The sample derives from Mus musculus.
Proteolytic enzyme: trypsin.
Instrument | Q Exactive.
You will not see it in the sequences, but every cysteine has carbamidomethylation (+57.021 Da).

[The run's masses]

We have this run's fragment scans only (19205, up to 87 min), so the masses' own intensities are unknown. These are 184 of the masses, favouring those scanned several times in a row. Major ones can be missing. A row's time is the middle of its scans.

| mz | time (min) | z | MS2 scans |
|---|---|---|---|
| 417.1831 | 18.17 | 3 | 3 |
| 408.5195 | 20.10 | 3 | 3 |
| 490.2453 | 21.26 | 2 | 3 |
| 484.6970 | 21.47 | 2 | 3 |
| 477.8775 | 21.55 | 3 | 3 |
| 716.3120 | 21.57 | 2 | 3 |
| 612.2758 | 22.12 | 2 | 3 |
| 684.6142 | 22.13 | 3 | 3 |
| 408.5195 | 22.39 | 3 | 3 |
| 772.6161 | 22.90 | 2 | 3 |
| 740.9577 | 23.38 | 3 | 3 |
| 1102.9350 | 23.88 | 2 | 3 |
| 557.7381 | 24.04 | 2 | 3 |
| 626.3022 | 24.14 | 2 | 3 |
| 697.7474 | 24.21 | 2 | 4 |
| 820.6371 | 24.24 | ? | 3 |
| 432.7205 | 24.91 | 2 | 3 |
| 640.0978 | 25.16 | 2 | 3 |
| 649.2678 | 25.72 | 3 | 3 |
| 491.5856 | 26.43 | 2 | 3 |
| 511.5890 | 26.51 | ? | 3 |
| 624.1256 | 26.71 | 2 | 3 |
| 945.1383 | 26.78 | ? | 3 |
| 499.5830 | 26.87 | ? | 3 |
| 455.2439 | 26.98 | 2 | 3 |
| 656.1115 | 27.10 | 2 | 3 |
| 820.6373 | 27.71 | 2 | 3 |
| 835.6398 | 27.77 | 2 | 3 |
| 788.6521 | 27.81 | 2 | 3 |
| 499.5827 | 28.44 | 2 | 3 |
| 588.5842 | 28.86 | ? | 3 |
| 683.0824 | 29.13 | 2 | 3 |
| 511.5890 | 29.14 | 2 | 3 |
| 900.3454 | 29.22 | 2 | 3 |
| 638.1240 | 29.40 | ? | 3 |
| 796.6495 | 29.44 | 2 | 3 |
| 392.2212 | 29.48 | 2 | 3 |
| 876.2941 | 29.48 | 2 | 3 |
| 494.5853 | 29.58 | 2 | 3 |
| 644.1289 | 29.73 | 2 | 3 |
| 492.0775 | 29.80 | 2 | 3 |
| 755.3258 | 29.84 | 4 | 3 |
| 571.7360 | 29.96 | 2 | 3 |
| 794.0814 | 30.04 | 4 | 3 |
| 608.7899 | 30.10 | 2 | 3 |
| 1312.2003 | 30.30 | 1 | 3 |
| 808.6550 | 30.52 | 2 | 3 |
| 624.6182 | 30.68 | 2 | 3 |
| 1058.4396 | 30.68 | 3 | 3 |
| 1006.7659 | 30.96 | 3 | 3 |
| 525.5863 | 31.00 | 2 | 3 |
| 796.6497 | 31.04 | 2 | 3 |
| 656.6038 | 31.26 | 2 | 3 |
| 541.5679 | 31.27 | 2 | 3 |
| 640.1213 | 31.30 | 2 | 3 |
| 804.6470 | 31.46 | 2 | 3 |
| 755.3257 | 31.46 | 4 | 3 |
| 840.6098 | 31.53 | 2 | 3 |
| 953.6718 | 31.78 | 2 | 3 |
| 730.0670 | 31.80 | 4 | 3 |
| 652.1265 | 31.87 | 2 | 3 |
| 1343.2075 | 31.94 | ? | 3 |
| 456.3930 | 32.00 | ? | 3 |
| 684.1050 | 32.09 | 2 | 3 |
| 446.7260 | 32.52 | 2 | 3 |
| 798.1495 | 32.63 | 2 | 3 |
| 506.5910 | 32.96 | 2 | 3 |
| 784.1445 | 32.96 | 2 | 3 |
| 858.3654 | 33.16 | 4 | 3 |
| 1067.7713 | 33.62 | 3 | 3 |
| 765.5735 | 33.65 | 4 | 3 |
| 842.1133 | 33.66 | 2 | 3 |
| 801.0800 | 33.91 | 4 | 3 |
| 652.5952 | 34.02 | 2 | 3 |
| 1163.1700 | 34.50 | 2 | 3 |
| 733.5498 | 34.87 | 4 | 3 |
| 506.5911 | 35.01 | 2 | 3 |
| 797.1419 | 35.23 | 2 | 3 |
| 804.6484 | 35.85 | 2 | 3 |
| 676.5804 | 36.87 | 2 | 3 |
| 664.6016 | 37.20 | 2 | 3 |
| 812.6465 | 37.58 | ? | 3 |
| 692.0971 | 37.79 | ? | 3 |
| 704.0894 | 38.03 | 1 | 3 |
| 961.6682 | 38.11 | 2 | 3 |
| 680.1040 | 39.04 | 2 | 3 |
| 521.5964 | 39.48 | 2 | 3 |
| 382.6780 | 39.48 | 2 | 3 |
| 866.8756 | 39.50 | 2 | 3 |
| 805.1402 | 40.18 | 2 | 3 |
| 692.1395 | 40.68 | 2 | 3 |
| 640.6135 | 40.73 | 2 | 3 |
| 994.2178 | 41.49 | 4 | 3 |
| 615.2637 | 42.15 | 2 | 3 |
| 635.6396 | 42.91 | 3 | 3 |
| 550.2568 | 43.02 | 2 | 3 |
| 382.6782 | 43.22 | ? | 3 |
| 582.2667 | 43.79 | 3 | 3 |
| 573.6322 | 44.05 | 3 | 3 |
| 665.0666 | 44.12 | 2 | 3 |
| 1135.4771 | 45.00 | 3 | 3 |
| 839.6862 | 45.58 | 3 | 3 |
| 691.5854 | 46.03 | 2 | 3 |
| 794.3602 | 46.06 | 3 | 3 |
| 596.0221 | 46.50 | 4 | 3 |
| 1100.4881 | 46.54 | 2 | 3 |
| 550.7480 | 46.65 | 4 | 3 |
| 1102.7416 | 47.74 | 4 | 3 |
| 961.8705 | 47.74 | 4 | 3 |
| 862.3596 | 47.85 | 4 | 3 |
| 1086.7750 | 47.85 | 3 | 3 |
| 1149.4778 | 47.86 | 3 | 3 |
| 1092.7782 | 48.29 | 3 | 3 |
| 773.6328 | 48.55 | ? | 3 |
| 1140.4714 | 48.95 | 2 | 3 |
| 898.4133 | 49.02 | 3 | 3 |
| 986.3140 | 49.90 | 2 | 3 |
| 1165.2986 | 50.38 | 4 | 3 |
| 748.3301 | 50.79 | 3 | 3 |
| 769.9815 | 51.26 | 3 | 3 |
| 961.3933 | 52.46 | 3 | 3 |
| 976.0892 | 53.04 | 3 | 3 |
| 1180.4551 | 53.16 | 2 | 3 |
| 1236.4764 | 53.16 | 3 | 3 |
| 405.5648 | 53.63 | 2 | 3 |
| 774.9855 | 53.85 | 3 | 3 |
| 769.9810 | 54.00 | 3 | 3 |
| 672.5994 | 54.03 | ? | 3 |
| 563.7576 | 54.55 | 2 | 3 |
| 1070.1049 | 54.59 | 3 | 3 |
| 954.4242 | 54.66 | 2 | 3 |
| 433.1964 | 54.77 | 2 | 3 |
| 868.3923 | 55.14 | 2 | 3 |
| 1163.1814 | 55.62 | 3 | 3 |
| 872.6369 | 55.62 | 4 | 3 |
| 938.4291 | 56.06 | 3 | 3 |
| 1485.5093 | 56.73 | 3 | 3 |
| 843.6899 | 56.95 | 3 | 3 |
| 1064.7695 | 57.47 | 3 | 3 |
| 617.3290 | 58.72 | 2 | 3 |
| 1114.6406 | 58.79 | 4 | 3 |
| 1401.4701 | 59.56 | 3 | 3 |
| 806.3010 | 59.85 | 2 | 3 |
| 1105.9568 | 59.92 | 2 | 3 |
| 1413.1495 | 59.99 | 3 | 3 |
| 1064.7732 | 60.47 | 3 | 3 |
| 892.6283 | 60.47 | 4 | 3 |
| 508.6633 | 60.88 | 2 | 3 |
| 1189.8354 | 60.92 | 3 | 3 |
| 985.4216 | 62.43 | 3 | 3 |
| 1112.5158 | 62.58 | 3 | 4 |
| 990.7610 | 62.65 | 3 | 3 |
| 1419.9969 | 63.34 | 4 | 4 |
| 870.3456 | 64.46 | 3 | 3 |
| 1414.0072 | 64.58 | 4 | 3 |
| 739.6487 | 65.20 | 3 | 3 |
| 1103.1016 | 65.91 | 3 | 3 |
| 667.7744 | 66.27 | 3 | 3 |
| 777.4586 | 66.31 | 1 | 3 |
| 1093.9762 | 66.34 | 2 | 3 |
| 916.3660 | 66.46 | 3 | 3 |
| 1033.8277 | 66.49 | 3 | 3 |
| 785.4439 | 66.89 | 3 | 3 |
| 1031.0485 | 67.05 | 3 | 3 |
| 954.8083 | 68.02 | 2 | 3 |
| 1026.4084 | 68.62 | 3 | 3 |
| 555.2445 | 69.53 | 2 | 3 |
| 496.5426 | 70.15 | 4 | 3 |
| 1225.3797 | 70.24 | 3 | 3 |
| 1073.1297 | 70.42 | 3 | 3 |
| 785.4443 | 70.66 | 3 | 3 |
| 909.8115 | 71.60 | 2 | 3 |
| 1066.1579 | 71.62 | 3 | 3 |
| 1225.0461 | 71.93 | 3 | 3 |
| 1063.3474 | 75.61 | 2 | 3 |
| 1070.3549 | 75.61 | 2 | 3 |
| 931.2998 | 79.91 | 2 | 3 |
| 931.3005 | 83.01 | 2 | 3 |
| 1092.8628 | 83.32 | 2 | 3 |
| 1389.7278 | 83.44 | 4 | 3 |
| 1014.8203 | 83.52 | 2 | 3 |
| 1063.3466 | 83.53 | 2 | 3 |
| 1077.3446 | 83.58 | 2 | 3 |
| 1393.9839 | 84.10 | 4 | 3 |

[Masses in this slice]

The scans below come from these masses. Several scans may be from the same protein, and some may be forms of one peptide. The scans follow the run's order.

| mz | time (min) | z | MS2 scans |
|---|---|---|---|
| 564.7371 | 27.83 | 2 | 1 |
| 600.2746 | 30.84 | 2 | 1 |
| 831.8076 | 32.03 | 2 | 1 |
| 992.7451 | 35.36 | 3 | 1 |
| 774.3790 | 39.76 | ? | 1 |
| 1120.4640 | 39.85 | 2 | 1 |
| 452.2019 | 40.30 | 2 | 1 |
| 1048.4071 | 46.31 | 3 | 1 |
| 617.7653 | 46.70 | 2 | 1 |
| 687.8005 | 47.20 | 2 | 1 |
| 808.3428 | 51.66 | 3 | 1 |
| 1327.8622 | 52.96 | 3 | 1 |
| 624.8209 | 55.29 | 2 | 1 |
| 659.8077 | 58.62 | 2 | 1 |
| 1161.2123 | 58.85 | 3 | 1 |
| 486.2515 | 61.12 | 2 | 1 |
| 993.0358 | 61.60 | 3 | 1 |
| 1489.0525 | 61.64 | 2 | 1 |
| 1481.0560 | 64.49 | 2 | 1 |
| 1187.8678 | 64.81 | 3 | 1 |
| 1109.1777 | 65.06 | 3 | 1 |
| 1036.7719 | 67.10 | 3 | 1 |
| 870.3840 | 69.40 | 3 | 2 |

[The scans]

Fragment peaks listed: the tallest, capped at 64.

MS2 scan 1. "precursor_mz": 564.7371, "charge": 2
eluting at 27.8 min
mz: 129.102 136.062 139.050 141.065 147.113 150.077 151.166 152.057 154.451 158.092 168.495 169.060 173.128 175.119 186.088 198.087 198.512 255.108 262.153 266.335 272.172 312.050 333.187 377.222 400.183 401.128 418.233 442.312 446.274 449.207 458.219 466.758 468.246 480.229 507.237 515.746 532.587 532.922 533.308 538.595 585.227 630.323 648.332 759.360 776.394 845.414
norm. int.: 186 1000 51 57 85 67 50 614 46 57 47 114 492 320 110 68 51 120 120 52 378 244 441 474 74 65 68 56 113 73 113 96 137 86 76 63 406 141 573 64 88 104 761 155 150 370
Peak assignments:
158.092,a2
169.060,b2-17
175.119,y1
186.088,b2
255.108,b3-98
262.153,y2
333.187,y3
446.274,y4
480.229,y9-98^2
515.746,prec-98^2
533.308,y5
585.227,b6-98
630.323,y6-18
648.332,y6
759.360,y7-17
776.394,y7
845.414,y8-98
Putative peptide: ANS[Phospho]QDSLASR - near certain, 99%
Protein: Microtubule-associated protein 1S (Map1s, Q8C052)

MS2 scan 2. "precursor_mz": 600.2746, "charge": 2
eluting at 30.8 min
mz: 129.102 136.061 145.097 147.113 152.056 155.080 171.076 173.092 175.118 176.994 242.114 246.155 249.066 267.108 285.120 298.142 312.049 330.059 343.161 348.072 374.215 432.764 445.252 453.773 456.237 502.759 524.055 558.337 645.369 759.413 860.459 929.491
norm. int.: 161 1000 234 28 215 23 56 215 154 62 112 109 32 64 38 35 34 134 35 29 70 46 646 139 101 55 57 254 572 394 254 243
Peak assignments:
145.097,a2
155.080,b2-18
173.092,b2
175.118,y1
242.114,b3-98
246.155,y2
343.161,b4-98
374.215,y3
445.252,y4
558.337,y5
645.369,y6
759.413,y7
860.459,y8
Putative peptide: TAS[Phospho]TNSIAQAR - near certain, 98%
Protein: Guanine nucleotide-binding protein G(I)/G(S)/G(O) subunit gamma-12 (Gng12, Q9DAS9)

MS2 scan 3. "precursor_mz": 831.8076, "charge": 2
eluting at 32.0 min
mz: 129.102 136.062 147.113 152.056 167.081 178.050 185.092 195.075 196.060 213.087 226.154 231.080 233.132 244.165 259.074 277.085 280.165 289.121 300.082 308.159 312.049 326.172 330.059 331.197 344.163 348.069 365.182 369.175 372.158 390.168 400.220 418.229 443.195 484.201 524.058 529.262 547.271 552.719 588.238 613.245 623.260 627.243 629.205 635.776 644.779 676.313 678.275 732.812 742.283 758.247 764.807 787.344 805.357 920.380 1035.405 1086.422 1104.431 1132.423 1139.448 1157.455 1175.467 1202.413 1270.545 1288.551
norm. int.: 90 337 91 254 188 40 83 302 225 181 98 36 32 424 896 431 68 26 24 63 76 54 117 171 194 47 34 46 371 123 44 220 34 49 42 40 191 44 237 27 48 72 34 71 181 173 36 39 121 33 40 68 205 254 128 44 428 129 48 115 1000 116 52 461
Peak assignments:
129.102,y1-18
147.113,y1
167.081,SP-18 internal
185.092,SP internal
213.087,b2-64
226.154,y2-18
244.165,y2
259.074,b2-18
277.085,b2
326.172,b3-64
331.197,y3
372.158,b3-18
390.168,b3
400.220,y4-18
418.229,y4
443.195,b4-18
529.262,y5-18
547.271,y5
552.719,y10-98^2
588.238,y11-98^2
644.779,y12-98^2
676.313,y6
787.344,y7-18
805.357,y7
920.380,y8
1035.405,y9
1104.431,y10-98
1175.467,y11-98
1202.413,y10
1288.551,y12-98
Putative peptide: EM[Oxidation]LAS[Phospho]DDEEESSPK - near certain, 99%
Protein: Nexilin (Nexn, Q7TPW1)

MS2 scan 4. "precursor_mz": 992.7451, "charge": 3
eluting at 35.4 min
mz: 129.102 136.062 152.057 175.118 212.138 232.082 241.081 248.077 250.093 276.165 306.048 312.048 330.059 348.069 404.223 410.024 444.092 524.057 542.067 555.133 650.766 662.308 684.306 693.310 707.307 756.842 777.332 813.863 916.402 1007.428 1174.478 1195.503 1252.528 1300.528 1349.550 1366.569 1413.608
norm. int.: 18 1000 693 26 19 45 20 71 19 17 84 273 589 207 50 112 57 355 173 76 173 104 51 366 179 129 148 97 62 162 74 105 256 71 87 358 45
Peak assignments:
175.118,y1
276.165,y2
404.223,y3
650.766,b11-98^2
662.308,y5
707.307,b12-98^2
756.842,b13-98^2
777.332,y6
813.863,b14-98^2
916.402,b7
1007.428,y8
1174.478,b9
1195.503,y10
1252.528,y11
1300.528,b11-98
1349.550,y12-17
1366.569,y12
1413.608,b12-98
Putative peptide: KREDEEEEEGS[Phospho]IVNGSTTEDEEQTR - near certain, 99%
Protein: Nexilin (Nexn, Q7TPW1)

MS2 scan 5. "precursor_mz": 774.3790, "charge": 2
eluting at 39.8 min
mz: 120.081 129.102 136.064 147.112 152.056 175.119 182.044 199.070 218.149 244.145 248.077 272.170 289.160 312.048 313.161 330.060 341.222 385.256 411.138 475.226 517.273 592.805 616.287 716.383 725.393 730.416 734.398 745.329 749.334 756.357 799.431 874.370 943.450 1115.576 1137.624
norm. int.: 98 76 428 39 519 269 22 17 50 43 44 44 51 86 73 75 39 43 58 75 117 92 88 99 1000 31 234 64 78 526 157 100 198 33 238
Peak assignments:
175.119,y1
272.170,y2
313.161,b3-98
385.256,y3
411.138,b3
725.393,prec-98^2
749.334,b6
799.431,y7
1137.624,y10
Putative peptide: SRS[Phospho]PLQPTSEIPR - likely, 80% or S[Phospho]RSPLQPTSEIPR - long shot, 10%
These differ only in where the modification sits.
Protein: E3 ubiquitin-protein ligase RLIM (Rlim, Q9WTV7)

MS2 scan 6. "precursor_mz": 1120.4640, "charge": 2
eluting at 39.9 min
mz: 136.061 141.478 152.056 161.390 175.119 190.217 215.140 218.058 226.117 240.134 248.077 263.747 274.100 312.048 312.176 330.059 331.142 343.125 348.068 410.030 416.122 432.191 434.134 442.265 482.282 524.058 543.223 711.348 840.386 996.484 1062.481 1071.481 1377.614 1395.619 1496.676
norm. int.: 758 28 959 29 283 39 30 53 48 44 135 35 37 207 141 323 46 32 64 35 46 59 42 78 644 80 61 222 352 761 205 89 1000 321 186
Peak assignments:
175.119,y1
215.140,LT internal
218.058,GC internal
274.100,SEG internal
312.176,y2
331.142,GCL internal
432.191,GCLT internal
434.134,SEGC internal
482.282,y4
711.348,y6
840.386,y7
996.484,y9
1071.481,prec-98^2
1395.619,y13-98
1496.676,y14-98
Putative peptide: VSEGCLTSS[Phospho]QDGVENDGLHR - toss-up, 60% or VSEGCLTS[Phospho]SQDGVENDGLHR - long shot, 30%
These differ only in where the modification sits.
Protein: Pseudouridylate synthase 7 homolog (Pus7, Q91VU7)

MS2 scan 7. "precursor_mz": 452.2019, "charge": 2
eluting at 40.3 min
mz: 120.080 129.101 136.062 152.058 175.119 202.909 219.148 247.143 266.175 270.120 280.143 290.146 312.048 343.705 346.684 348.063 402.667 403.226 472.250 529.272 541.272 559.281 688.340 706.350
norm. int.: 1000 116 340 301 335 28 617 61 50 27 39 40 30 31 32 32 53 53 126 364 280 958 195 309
Peak assignments:
120.080,imm F
175.119,y1
219.148,a2
247.143,b2
280.143,y5-98^2
290.146,y2
402.667,y6^2
403.226,y3
472.250,y4-98
559.281,y5-98
706.350,y6-98
Putative peptide: VFSS[Phospho]IDR - very likely, 85%
Protein: Microtubule-associated serine/threonine-protein kinase 4 (Mast4, Q811L6)

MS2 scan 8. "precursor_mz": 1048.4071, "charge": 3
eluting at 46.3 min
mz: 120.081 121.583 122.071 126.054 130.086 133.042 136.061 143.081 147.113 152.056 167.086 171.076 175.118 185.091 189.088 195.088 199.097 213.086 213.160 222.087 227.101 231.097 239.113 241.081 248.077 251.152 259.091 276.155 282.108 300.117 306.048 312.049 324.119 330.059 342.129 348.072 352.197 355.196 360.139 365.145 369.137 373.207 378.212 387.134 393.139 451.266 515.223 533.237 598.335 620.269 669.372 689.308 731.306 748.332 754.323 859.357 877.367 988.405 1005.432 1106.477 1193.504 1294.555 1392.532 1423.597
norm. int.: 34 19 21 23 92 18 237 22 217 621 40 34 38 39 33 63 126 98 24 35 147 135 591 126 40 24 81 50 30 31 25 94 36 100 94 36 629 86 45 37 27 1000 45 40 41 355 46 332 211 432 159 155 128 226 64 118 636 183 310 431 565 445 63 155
Peak assignments:
120.081,imm F
130.086,y1-17
133.042,imm C(cam)
147.113,y1
171.076,TS-18 internal
189.088,TS internal
213.086,ET-18 internal
213.160,IV internal
227.101,PE internal
231.097,ET internal
239.113,b2
241.081,EE-18 internal
251.152,HI internal
259.091,EE internal
276.155,y2
342.129,ETE-18 internal
352.197,b3
355.196,y3-18
360.139,ETE internal
373.207,y3
387.134,CPE internal
451.266,b4
515.223,y4-18
533.237,y4
598.335,b5
620.269,y5
669.372,b6
731.306,y6-17
748.332,y6
859.357,y7-18
877.367,y7
988.405,y8-17
1005.432,y8
1106.477,y9
1193.504,y10
1294.555,y11
1392.532,b12-98
1423.597,y12
Putative peptide: THIVFAS[Phospho]DNES[Phospho]ETEETSTQEQSCPEK - very likely, 90% or THIVFAS[Phospho]DNESET[Phospho]EETSTQEQSCPEK - long shot, 5%
These differ only in where the modification sits.
Protein: Nucleolar protein 8 (Nol8, Q3UHX0)

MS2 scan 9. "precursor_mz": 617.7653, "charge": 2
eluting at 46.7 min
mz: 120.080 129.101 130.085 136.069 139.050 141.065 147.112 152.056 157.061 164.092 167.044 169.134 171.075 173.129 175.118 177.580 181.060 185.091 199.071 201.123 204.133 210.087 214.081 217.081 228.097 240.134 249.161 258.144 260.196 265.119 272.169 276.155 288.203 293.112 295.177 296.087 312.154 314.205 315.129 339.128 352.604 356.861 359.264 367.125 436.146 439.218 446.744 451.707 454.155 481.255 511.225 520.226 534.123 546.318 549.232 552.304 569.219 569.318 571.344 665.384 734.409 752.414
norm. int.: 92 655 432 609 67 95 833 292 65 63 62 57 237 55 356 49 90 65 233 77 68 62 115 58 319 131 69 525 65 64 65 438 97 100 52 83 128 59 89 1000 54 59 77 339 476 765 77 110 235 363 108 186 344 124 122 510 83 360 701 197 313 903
Peak assignments:
129.101,y1-18
130.085,y1-17
147.112,y1
217.081,a2
258.144,y2-18
276.155,y2
314.205,SLL internal
439.218,y3
446.744,y8-98^2
552.304,y4
665.384,y5
734.409,y6-18
752.414,y6
Putative peptide: EDS[Phospho]ASLLYEK - near certain, 98%
Protein: Microtubule-associated serine/threonine-protein kinase 4 (Mast4, Q811L6)

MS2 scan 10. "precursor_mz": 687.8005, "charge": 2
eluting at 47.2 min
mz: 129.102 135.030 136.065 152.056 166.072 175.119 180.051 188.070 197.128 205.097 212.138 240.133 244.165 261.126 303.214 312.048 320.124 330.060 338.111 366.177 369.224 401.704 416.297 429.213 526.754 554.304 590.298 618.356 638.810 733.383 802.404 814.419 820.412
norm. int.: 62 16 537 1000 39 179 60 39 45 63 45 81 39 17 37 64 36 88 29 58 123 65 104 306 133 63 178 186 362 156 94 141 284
Peak assignments:
175.119,y1
197.128,a2
303.214,y2
401.704,y7-98^2
416.297,y3
526.754,y9-98^2
618.356,y5
638.810,prec-98^2
733.383,y6
802.404,y7-98
Putative peptide: [Gln->pyro-Glu]-QLSYS[Phospho]DSDLKR - toss-up, 60% or [Gln->pyro-Glu]-QLS[Phospho]YSDSDLKR - long shot, 35%
These differ only in where the modification sits.
Protein: Protein tyrosine phosphatase domain-containing protein 1 (Ptpdc1, Q6NZK8)

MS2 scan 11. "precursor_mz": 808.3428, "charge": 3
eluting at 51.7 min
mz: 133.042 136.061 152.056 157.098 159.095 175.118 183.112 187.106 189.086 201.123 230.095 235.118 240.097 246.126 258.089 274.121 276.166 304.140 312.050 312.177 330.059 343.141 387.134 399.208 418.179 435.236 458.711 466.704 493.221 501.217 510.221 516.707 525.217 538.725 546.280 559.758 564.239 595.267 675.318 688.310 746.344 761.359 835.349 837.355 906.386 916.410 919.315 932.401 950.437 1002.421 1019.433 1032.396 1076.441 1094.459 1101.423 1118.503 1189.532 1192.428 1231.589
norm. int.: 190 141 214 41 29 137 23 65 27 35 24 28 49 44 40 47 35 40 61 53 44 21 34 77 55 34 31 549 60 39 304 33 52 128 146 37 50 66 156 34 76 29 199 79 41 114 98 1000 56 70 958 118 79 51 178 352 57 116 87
Peak assignments:
133.042,imm C(cam)
175.118,y1
187.106,VS internal
189.086,b2
230.095,PC-28 internal
235.118,PH internal
246.126,LC-28 internal
258.089,PC internal
274.121,LC internal
312.177,y2
387.134,PCE internal
399.208,y3
418.179,y6^2
466.704,y7^2
501.217,y8-18^2
510.221,y8^2
516.707,b9^2
546.280,y4
559.758,y9^2
564.239,PHDVD internal
675.318,y5
835.349,y6
919.315,b8
932.401,y7
1019.433,y8
1032.396,b9
1094.459,b10-98
1118.503,y9
1192.428,b10
1231.589,y10
Putative peptide: STS[Phospho]PHDVDLCLVSPCEFSHR - very likely, 95%
Protein: Microtubule-associated protein 1S (Map1s, Q8C052)

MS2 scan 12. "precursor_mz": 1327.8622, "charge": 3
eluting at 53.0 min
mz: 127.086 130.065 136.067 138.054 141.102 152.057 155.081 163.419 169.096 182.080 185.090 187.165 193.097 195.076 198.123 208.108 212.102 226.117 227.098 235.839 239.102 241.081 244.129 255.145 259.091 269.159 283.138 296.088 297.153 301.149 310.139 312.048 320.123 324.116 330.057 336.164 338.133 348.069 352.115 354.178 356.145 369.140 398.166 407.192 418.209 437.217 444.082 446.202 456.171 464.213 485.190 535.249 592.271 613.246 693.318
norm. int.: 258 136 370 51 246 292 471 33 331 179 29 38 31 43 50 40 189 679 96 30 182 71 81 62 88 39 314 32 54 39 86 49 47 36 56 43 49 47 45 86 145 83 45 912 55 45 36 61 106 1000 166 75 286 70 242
Peak assignments: none
Putative peptide: no peptide assigned

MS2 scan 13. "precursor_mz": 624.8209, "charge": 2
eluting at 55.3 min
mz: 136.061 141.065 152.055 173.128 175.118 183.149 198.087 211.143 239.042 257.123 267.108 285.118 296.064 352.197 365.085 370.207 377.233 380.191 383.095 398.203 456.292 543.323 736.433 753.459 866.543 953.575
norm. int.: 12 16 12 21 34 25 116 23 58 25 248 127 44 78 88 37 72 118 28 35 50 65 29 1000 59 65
Peak assignments:
141.065,b2-98
175.118,y1
183.149,IP-28 internal
198.087,b3-98
211.143,IP internal
239.042,b2
285.118,b4-98
296.064,b3
365.085,b4-18
377.233,y7^2
383.095,b4
398.203,b5-98
456.292,y4
543.323,y5
736.433,y7-17
753.459,y7
866.543,y8
953.575,y9
Putative peptide: S[Phospho]AGSIPLSPLAR - near certain, 99%
Protein: Microtubule-associated serine/threonine-protein kinase 4 (Mast4, Q811L6)

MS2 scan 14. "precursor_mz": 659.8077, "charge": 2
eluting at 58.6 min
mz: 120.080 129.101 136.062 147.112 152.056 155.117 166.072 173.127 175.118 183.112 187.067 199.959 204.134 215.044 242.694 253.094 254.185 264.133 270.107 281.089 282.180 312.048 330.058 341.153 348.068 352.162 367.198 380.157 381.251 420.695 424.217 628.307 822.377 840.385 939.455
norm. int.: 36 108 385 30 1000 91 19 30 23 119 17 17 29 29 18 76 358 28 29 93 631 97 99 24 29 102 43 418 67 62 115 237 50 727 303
Peak assignments:
120.080,imm F
129.101,y1-18
147.112,y1
183.112,b2-98
204.134,y2
253.094,a2
270.107,PDG internal
281.089,b2
282.180,b3-98
352.162,a3
367.198,y3
380.157,b3
381.251,b4-98
420.695,y8^2
424.217,y4
628.307,y6
822.377,y8-18
840.385,y8
939.455,y9
Putative peptide: S[Phospho]LVVPDGFGYGK - near certain, 99%
Protein: Isoform 2 of Endosome-associated-trafficking regulator 1 (Entr1, A2AIW0-2) (or a close relative)

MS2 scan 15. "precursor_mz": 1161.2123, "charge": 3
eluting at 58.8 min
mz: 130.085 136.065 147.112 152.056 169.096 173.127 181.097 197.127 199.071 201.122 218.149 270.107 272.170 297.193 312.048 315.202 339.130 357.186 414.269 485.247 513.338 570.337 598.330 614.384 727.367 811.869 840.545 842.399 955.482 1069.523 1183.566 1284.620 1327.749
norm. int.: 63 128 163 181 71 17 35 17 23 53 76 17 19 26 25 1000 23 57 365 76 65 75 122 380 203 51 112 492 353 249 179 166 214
Peak assignments:
130.085,y1-17
147.112,y1
169.096,PA internal
197.127,VP internal
201.122,y2-17
218.149,y2
297.193,y3-18
315.202,y3
357.186,b3
414.269,y4
485.247,b4
513.338,y5
570.337,a5
598.330,b5
614.384,y6
727.367,b6
840.545,y8
842.399,b7
955.482,b8
1069.523,b9
1183.566,b10
1284.620,b11
1327.749,y13
Putative peptide: RAEQIEDINNTGTESAS[Phospho]EEGDDSLLITVVPAK - toss-up, 40% or RAEQIEDINNTGTES[Phospho]ASEEGDDSLLITVVPAK - long shot, 35% or RAEQIEDINNTGT[Phospho]ESASEEGDDSLLITVVPAK - long shot, 15% or RAEQIEDINNTGTESASEEGDDS[Phospho]LLITVVPAK - long shot, 5%
These differ only in where the modification sits.
Protein: Nexilin (Nexn, Q7TPW1)

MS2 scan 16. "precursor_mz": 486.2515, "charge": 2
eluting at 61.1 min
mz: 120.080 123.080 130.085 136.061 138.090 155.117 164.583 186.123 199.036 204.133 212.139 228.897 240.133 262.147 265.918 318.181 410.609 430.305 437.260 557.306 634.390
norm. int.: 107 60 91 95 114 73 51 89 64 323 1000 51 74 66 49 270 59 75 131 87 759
Peak assignments:
120.080,imm F
130.085,y1-17
186.123,y2-18
204.133,y2
240.133,b3-98
318.181,IGF internal
430.305,y4
437.260,prec-98^2
557.306,b6-98
634.390,y6
Putative peptide: GS[Phospho]IGFLLGK - near certain, 99%
Protein: Angiomotin-like protein 1 (Amotl1, Q9D4H4)

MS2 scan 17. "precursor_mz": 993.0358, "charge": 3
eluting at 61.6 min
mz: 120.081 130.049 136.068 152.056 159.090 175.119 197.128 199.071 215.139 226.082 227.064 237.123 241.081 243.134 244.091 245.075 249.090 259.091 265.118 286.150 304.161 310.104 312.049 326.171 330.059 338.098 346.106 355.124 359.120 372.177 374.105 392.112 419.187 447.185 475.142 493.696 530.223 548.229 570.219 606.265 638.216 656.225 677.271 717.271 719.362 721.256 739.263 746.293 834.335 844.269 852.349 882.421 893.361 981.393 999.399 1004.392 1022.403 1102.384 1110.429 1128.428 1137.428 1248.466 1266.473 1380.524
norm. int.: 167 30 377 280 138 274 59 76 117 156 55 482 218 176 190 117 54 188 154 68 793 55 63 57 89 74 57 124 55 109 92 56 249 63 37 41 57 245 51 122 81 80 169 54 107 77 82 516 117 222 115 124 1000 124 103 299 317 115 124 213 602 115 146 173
Peak assignments:
120.081,imm F
175.119,y1
197.128,TL-18 internal
215.139,TL internal
226.082,EN-18 internal
227.064,ED-18 internal
237.123,a2
241.081,EE-18 internal
243.134,LE internal
244.091,EN internal
245.075,ED internal
249.090,M[Oxidation]T internal
259.091,EE internal
265.118,b2
286.150,y2-18
304.161,y2
359.120,NED internal
372.177,LEE internal
392.112,EDM[Oxidation] internal
419.187,y3
447.185,y7-98^2
530.223,y4-18
548.229,y4
638.216,b5-18
656.225,b5
677.271,y5
739.263,b6-18
746.293,y6-98
844.269,y6
852.349,b7-18
893.361,y7-98
981.393,b8-18
999.399,b8
1022.403,y8-98
1110.429,b9-18
1128.428,b9
1137.428,y9-98
1266.473,y10-98
1380.524,y11-98
Putative peptide: TYEDM[Oxidation]TLEELEENEDEFS[Phospho]EEDER - near certain, 99%
Protein: Phosducin-like protein 3 (Pdcl3, Q8BVF2)

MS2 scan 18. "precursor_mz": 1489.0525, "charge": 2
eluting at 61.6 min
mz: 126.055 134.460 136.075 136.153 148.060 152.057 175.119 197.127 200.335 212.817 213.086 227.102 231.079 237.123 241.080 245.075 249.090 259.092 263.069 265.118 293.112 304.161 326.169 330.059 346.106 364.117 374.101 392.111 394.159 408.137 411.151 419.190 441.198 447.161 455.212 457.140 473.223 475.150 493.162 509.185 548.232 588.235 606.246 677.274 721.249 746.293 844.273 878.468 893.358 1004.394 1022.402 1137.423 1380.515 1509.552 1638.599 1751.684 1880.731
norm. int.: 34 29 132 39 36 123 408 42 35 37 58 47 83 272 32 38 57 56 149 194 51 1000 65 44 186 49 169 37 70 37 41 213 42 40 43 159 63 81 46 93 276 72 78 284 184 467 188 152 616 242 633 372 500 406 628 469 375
The same neutral mass as scan 17, in a different charge state and at about the same time. Shared peaks include that scan's b2, y1, y2, y3, y4, y5 and y6.
Peak assignments:
136.075,imm Y
175.119,y1
231.079,M[Oxidation]T-18 internal
237.123,a2
241.080,EE-18 internal
245.075,ED internal
249.090,M[Oxidation]T internal
259.092,EE internal
263.069,DM[Oxidation] internal
265.118,b2
293.112,YE internal
304.161,y2
346.106,DM[Oxidation]T-18 internal
364.117,DM[Oxidation]T internal
374.101,EDM[Oxidation]-18 internal
392.111,EDM[Oxidation] internal
394.159,b3
408.137,YED internal
419.190,y3
473.223,TLEE internal
493.162,EDM[Oxidation]T internal
509.185,b4
548.232,y4
677.274,y5
746.293,y6-98
844.273,y6
893.358,y7-98
1022.402,y8-98
1137.423,y9-98
1380.515,y11-98
1509.552,y12-98
1638.599,y13-98
1751.684,y14-98
1880.731,y15-98
Putative peptide: TYEDM[Oxidation]TLEELEENEDEFS[Phospho]EEDER - near certain, 99%
Protein: Phosducin-like protein 3 (Pdcl3, Q8BVF2)

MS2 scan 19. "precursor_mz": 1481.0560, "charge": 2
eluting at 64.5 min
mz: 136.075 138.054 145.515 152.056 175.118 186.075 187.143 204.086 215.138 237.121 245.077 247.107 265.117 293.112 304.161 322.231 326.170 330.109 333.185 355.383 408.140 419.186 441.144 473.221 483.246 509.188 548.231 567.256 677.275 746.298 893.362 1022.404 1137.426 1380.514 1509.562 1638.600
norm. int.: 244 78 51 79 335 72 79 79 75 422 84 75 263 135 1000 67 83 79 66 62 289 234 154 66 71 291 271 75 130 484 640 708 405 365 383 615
Compared with scan 17, this peptide measures about 15.99 Da lighter. Shared peaks include scan 17's b2, y1, y2, y3, y4 and y5.
Peak assignments:
136.075,imm Y
175.118,y1
187.143,TL-28 internal
215.138,TL internal
237.121,a2
245.077,ED internal
247.107,b2-18
265.117,b2
293.112,YE internal
304.161,y2
408.140,YED internal
419.186,y3
473.221,TLEE internal
509.188,b4
548.231,y4
677.275,y5
746.298,y6-98
893.362,y7-98
1022.404,y8-98
1137.426,y9-98
1380.514,y11-98
1509.562,y12-98
1638.600,y13-98
Putative peptide: TYEDMTLEELEENEDEFS[Phospho]EEDER - near certain, 99%
Protein: Phosducin-like protein 3 (Pdcl3, Q8BVF2)

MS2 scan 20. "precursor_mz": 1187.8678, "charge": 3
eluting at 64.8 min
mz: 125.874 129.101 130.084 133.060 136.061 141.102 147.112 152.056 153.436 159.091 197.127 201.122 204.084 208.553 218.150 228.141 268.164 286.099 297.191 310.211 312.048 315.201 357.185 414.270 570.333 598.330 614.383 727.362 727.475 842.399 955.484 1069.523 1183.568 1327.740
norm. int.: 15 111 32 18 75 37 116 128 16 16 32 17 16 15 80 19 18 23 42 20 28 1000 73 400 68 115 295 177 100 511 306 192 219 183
Peak assignments:
129.101,y1-18
130.084,y1-17
147.112,y1
197.127,VP internal
201.122,y2-17
218.150,y2
268.164,VPA internal
297.191,y3-18
315.201,y3
357.185,b3
414.270,y4
570.333,a5
598.330,b5
614.383,y6
727.362,b6
727.475,y7
842.399,b7
955.484,b8
1069.523,b9
1183.568,b10
1327.740,y13
Putative peptide: RAEQIEDINNTGTES[Phospho]AS[Phospho]EEGDDSLLITVVPAK - long shot, 30% or RAEQIEDINNTGT[Phospho]ESAS[Phospho]EEGDDSLLITVVPAK - long shot, 10% or RAEQIEDINNTGT[Phospho]ES[Phospho]ASEEGDDSLLITVVPAK - long shot, 10% or RAEQIEDINNT[Phospho]GTESAS[Phospho]EEGDDSLLITVVPAK - long shot, 10%
These differ only in where the modification sits.
Protein: Nexilin (Nexn, Q7TPW1), if the peptide is right

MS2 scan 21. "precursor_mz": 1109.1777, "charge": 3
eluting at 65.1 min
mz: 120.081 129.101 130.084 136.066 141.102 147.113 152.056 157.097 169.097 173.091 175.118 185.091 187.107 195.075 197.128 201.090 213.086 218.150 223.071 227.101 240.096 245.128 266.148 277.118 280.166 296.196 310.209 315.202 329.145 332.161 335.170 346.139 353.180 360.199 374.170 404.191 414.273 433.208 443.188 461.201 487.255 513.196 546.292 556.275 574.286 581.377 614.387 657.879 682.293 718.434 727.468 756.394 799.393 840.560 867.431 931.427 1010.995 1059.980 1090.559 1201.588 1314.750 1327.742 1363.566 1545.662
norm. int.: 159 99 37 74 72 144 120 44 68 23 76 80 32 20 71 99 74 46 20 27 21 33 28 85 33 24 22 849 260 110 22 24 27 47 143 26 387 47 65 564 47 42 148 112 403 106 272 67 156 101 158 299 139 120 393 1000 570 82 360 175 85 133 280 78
Peak assignments:
129.101,y1-18
130.084,y1-17
147.113,y1
173.091,a2
201.090,b2
218.150,y2
296.196,VVP internal
315.202,y3
329.145,b3
374.170,NTGT internal
414.273,y4
614.387,y6
727.468,y7
799.393,b7
840.560,y8
1327.742,y13
Putative peptide: AEQIEDINNTGTESAS[Phospho]EEGDDSLLITVVPAK - long shot, 35% or AEQIEDINNTGTES[Phospho]ASEEGDDSLLITVVPAK - long shot, 25% or AEQIEDINNT[Phospho]GTESASEEGDDSLLITVVPAK - long shot, 10% or AEQIEDINNTGT[Phospho]ESASEEGDDSLLITVVPAK - long shot, 10%
These differ only in where the modification sits.
Protein: Nexilin (Nexn, Q7TPW1)

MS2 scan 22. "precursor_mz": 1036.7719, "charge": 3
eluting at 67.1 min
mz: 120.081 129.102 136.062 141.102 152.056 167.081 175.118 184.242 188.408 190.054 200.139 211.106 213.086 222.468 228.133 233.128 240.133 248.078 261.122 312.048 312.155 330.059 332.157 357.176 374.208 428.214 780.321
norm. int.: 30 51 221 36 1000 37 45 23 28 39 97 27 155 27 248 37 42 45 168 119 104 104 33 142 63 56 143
Peak assignments:
120.081,imm F
175.118,y1
200.139,a2
211.106,b2-17
228.133,b2
312.155,PDV internal
357.176,b3
374.208,PYI internal
428.214,b4
780.321,y6
Putative peptide: NLEAPYIPDVSS[Phospho]PSDTSNFDVDDDM[Oxidation]LR - long shot, 25% or NLEAPYIPDVSSPSDTS[Phospho]NFDVDDDM[Oxidation]LR - long shot, 10% or NLEAPYIPDVS[Phospho]SPSDTSNFDVDDDM[Oxidation]LR - long shot, 5% or NLEAPYIPDVSSPS[Phospho]DTSNFDVDDDM[Oxidation]LR - long shot, 5%
These differ only in where the modification sits.
Protein: Serine/threonine-protein kinase MRCK beta (Cdc42bpb, Q7TT50), if the peptide is right

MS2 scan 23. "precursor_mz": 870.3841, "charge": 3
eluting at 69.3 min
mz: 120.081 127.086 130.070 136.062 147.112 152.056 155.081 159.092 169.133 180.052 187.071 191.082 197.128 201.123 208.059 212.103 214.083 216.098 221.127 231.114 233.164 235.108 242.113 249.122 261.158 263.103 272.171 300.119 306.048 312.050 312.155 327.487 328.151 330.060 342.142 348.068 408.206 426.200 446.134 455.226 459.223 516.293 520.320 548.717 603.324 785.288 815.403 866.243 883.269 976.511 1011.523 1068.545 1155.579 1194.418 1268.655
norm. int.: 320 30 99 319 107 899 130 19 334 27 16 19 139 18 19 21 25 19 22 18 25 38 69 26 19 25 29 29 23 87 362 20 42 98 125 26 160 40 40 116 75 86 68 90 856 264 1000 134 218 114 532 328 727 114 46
Peak assignments:
120.081,imm F
127.086,GP-28 internal
155.081,GP internal
169.133,PV-28 internal
197.128,PV internal
201.123,IS internal
212.103,NP internal
233.164,FI-28 internal
235.108,DF-28 internal
242.113,SGP internal
261.158,FI internal
263.103,DF internal
272.171,y2
300.119,PDS internal
312.155,PVD internal
408.206,y7^2
426.200,NPVD internal
446.134,b4-98
459.223,PVDF internal
516.293,y4
603.324,y5
785.288,b7-98
815.403,y7
866.243,b7-17
883.269,b7
1011.523,y9
1068.545,y10
1155.579,y11
1194.418,b10
1268.655,y12
Putative peptide: TCDS[Phospho]PQNPVDFISGPVPDSPFPR - likely, 75% or T[Phospho]CDSPQNPVDFISGPVPDSPFPR - long shot, 25%
These differ only in where the modification sits.
Protein: Ubiquitin carboxyl-terminal hydrolase 10 (Usp10, P52479)

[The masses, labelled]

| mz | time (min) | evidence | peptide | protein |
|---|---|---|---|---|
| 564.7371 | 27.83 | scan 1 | ANS[Phospho]QDSLASR | Map1s |
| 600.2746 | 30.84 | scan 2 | TAS[Phospho]TNSIAQAR | Gng12 |
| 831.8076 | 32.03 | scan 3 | EM[Oxidation]LAS[Phospho]DDEEESSPK | Nexn |
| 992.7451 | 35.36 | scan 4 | KREDEEEEEGS[Phospho]IVNGSTTEDEEQTR | Nexn |
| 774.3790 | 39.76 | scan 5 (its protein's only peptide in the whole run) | SRS[Phospho]PLQPTSEIPR (site uncertain) | Rlim (rests on one peptide) |
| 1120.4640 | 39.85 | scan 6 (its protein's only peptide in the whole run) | VSEGCLTSS[Phospho]QDGVENDGLHR (site uncertain) | Pus7 (rests on one peptide) |
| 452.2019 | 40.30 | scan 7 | VFSS[Phospho]IDR | Mast4 |
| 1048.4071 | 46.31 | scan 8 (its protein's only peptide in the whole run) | THIVFAS[Phospho]DNES[Phospho]ETEETSTQEQSCPEK (site uncertain) | Nol8 (rests on one peptide) |
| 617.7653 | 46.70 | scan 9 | EDS[Phospho]ASLLYEK | Mast4 |
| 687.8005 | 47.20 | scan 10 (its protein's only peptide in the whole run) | [Gln->pyro-Glu]-QLSYS[Phospho]DSDLKR (site uncertain) | Ptpdc1 (rests on one peptide) |
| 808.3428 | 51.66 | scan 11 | STS[Phospho]PHDVDLCLVSPCEFSHR | Map1s |
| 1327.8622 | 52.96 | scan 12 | not assigned | - |
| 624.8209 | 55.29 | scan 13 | S[Phospho]AGSIPLSPLAR | Mast4 |
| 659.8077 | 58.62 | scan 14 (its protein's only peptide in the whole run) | S[Phospho]LVVPDGFGYGK | Entr1 (or a close relative) (rests on one peptide) |
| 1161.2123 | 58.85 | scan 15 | RAEQIEDINNTGTESAS[Phospho]EEGDDSLLITVVPAK (site uncertain) | Nexn |
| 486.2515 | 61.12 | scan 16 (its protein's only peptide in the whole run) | GS[Phospho]IGFLLGK | Amotl1 (rests on one peptide) |
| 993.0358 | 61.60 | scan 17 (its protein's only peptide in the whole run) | TYEDM[Oxidation]TLEELEENEDEFS[Phospho]EEDER | Pdcl3 (rests on one peptide) |
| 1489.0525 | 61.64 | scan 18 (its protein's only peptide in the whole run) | TYEDM[Oxidation]TLEELEENEDEFS[Phospho]EEDER | Pdcl3 (rests on one peptide) |
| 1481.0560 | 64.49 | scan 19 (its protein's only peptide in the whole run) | TYEDMTLEELEENEDEFS[Phospho]EEDER | Pdcl3 (rests on one peptide) |
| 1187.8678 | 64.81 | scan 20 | RAEQIEDINNTGTES[Phospho]AS[Phospho]EEGDDSLLITVVPAK (only a guess) | Nexn, if the peptide is right |
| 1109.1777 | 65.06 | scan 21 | AEQIEDINNTGTESAS[Phospho]EEGDDSLLITVVPAK (site uncertain) | Nexn |
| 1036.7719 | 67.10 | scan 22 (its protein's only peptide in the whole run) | NLEAPYIPDVSS[Phospho]PSDTSNFDVDDDM[Oxidation]LR (only a guess) | Cdc42bpb, if the peptide is right (rests on one peptide) |
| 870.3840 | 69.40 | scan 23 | TCDS[Phospho]PQNPVDFISGPVPDSPFPR (site uncertain) | Usp10 |

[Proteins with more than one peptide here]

- Scans 1 and 11: 2 peptides of Microtubule-associated protein 1S (Map1s, Q8C052). These scans cover residues 460-469 and 658-677 of its 973 residues.
- Scans 3, 4, 15 and 21: 4 peptides of Nexilin (Nexn, Q7TPW1). These scans cover residues 12-25, 82-113 and 485-509 of its 607 residues. Scan 20 may belong here too.
- Scans 7, 9 and 13: 3 peptides of Microtubule-associated serine/threonine-protein kinase 4 (Mast4, Q811L6). These scans cover residues 909-915, 1368-1379 and 2051-2060 of its 2618 residues.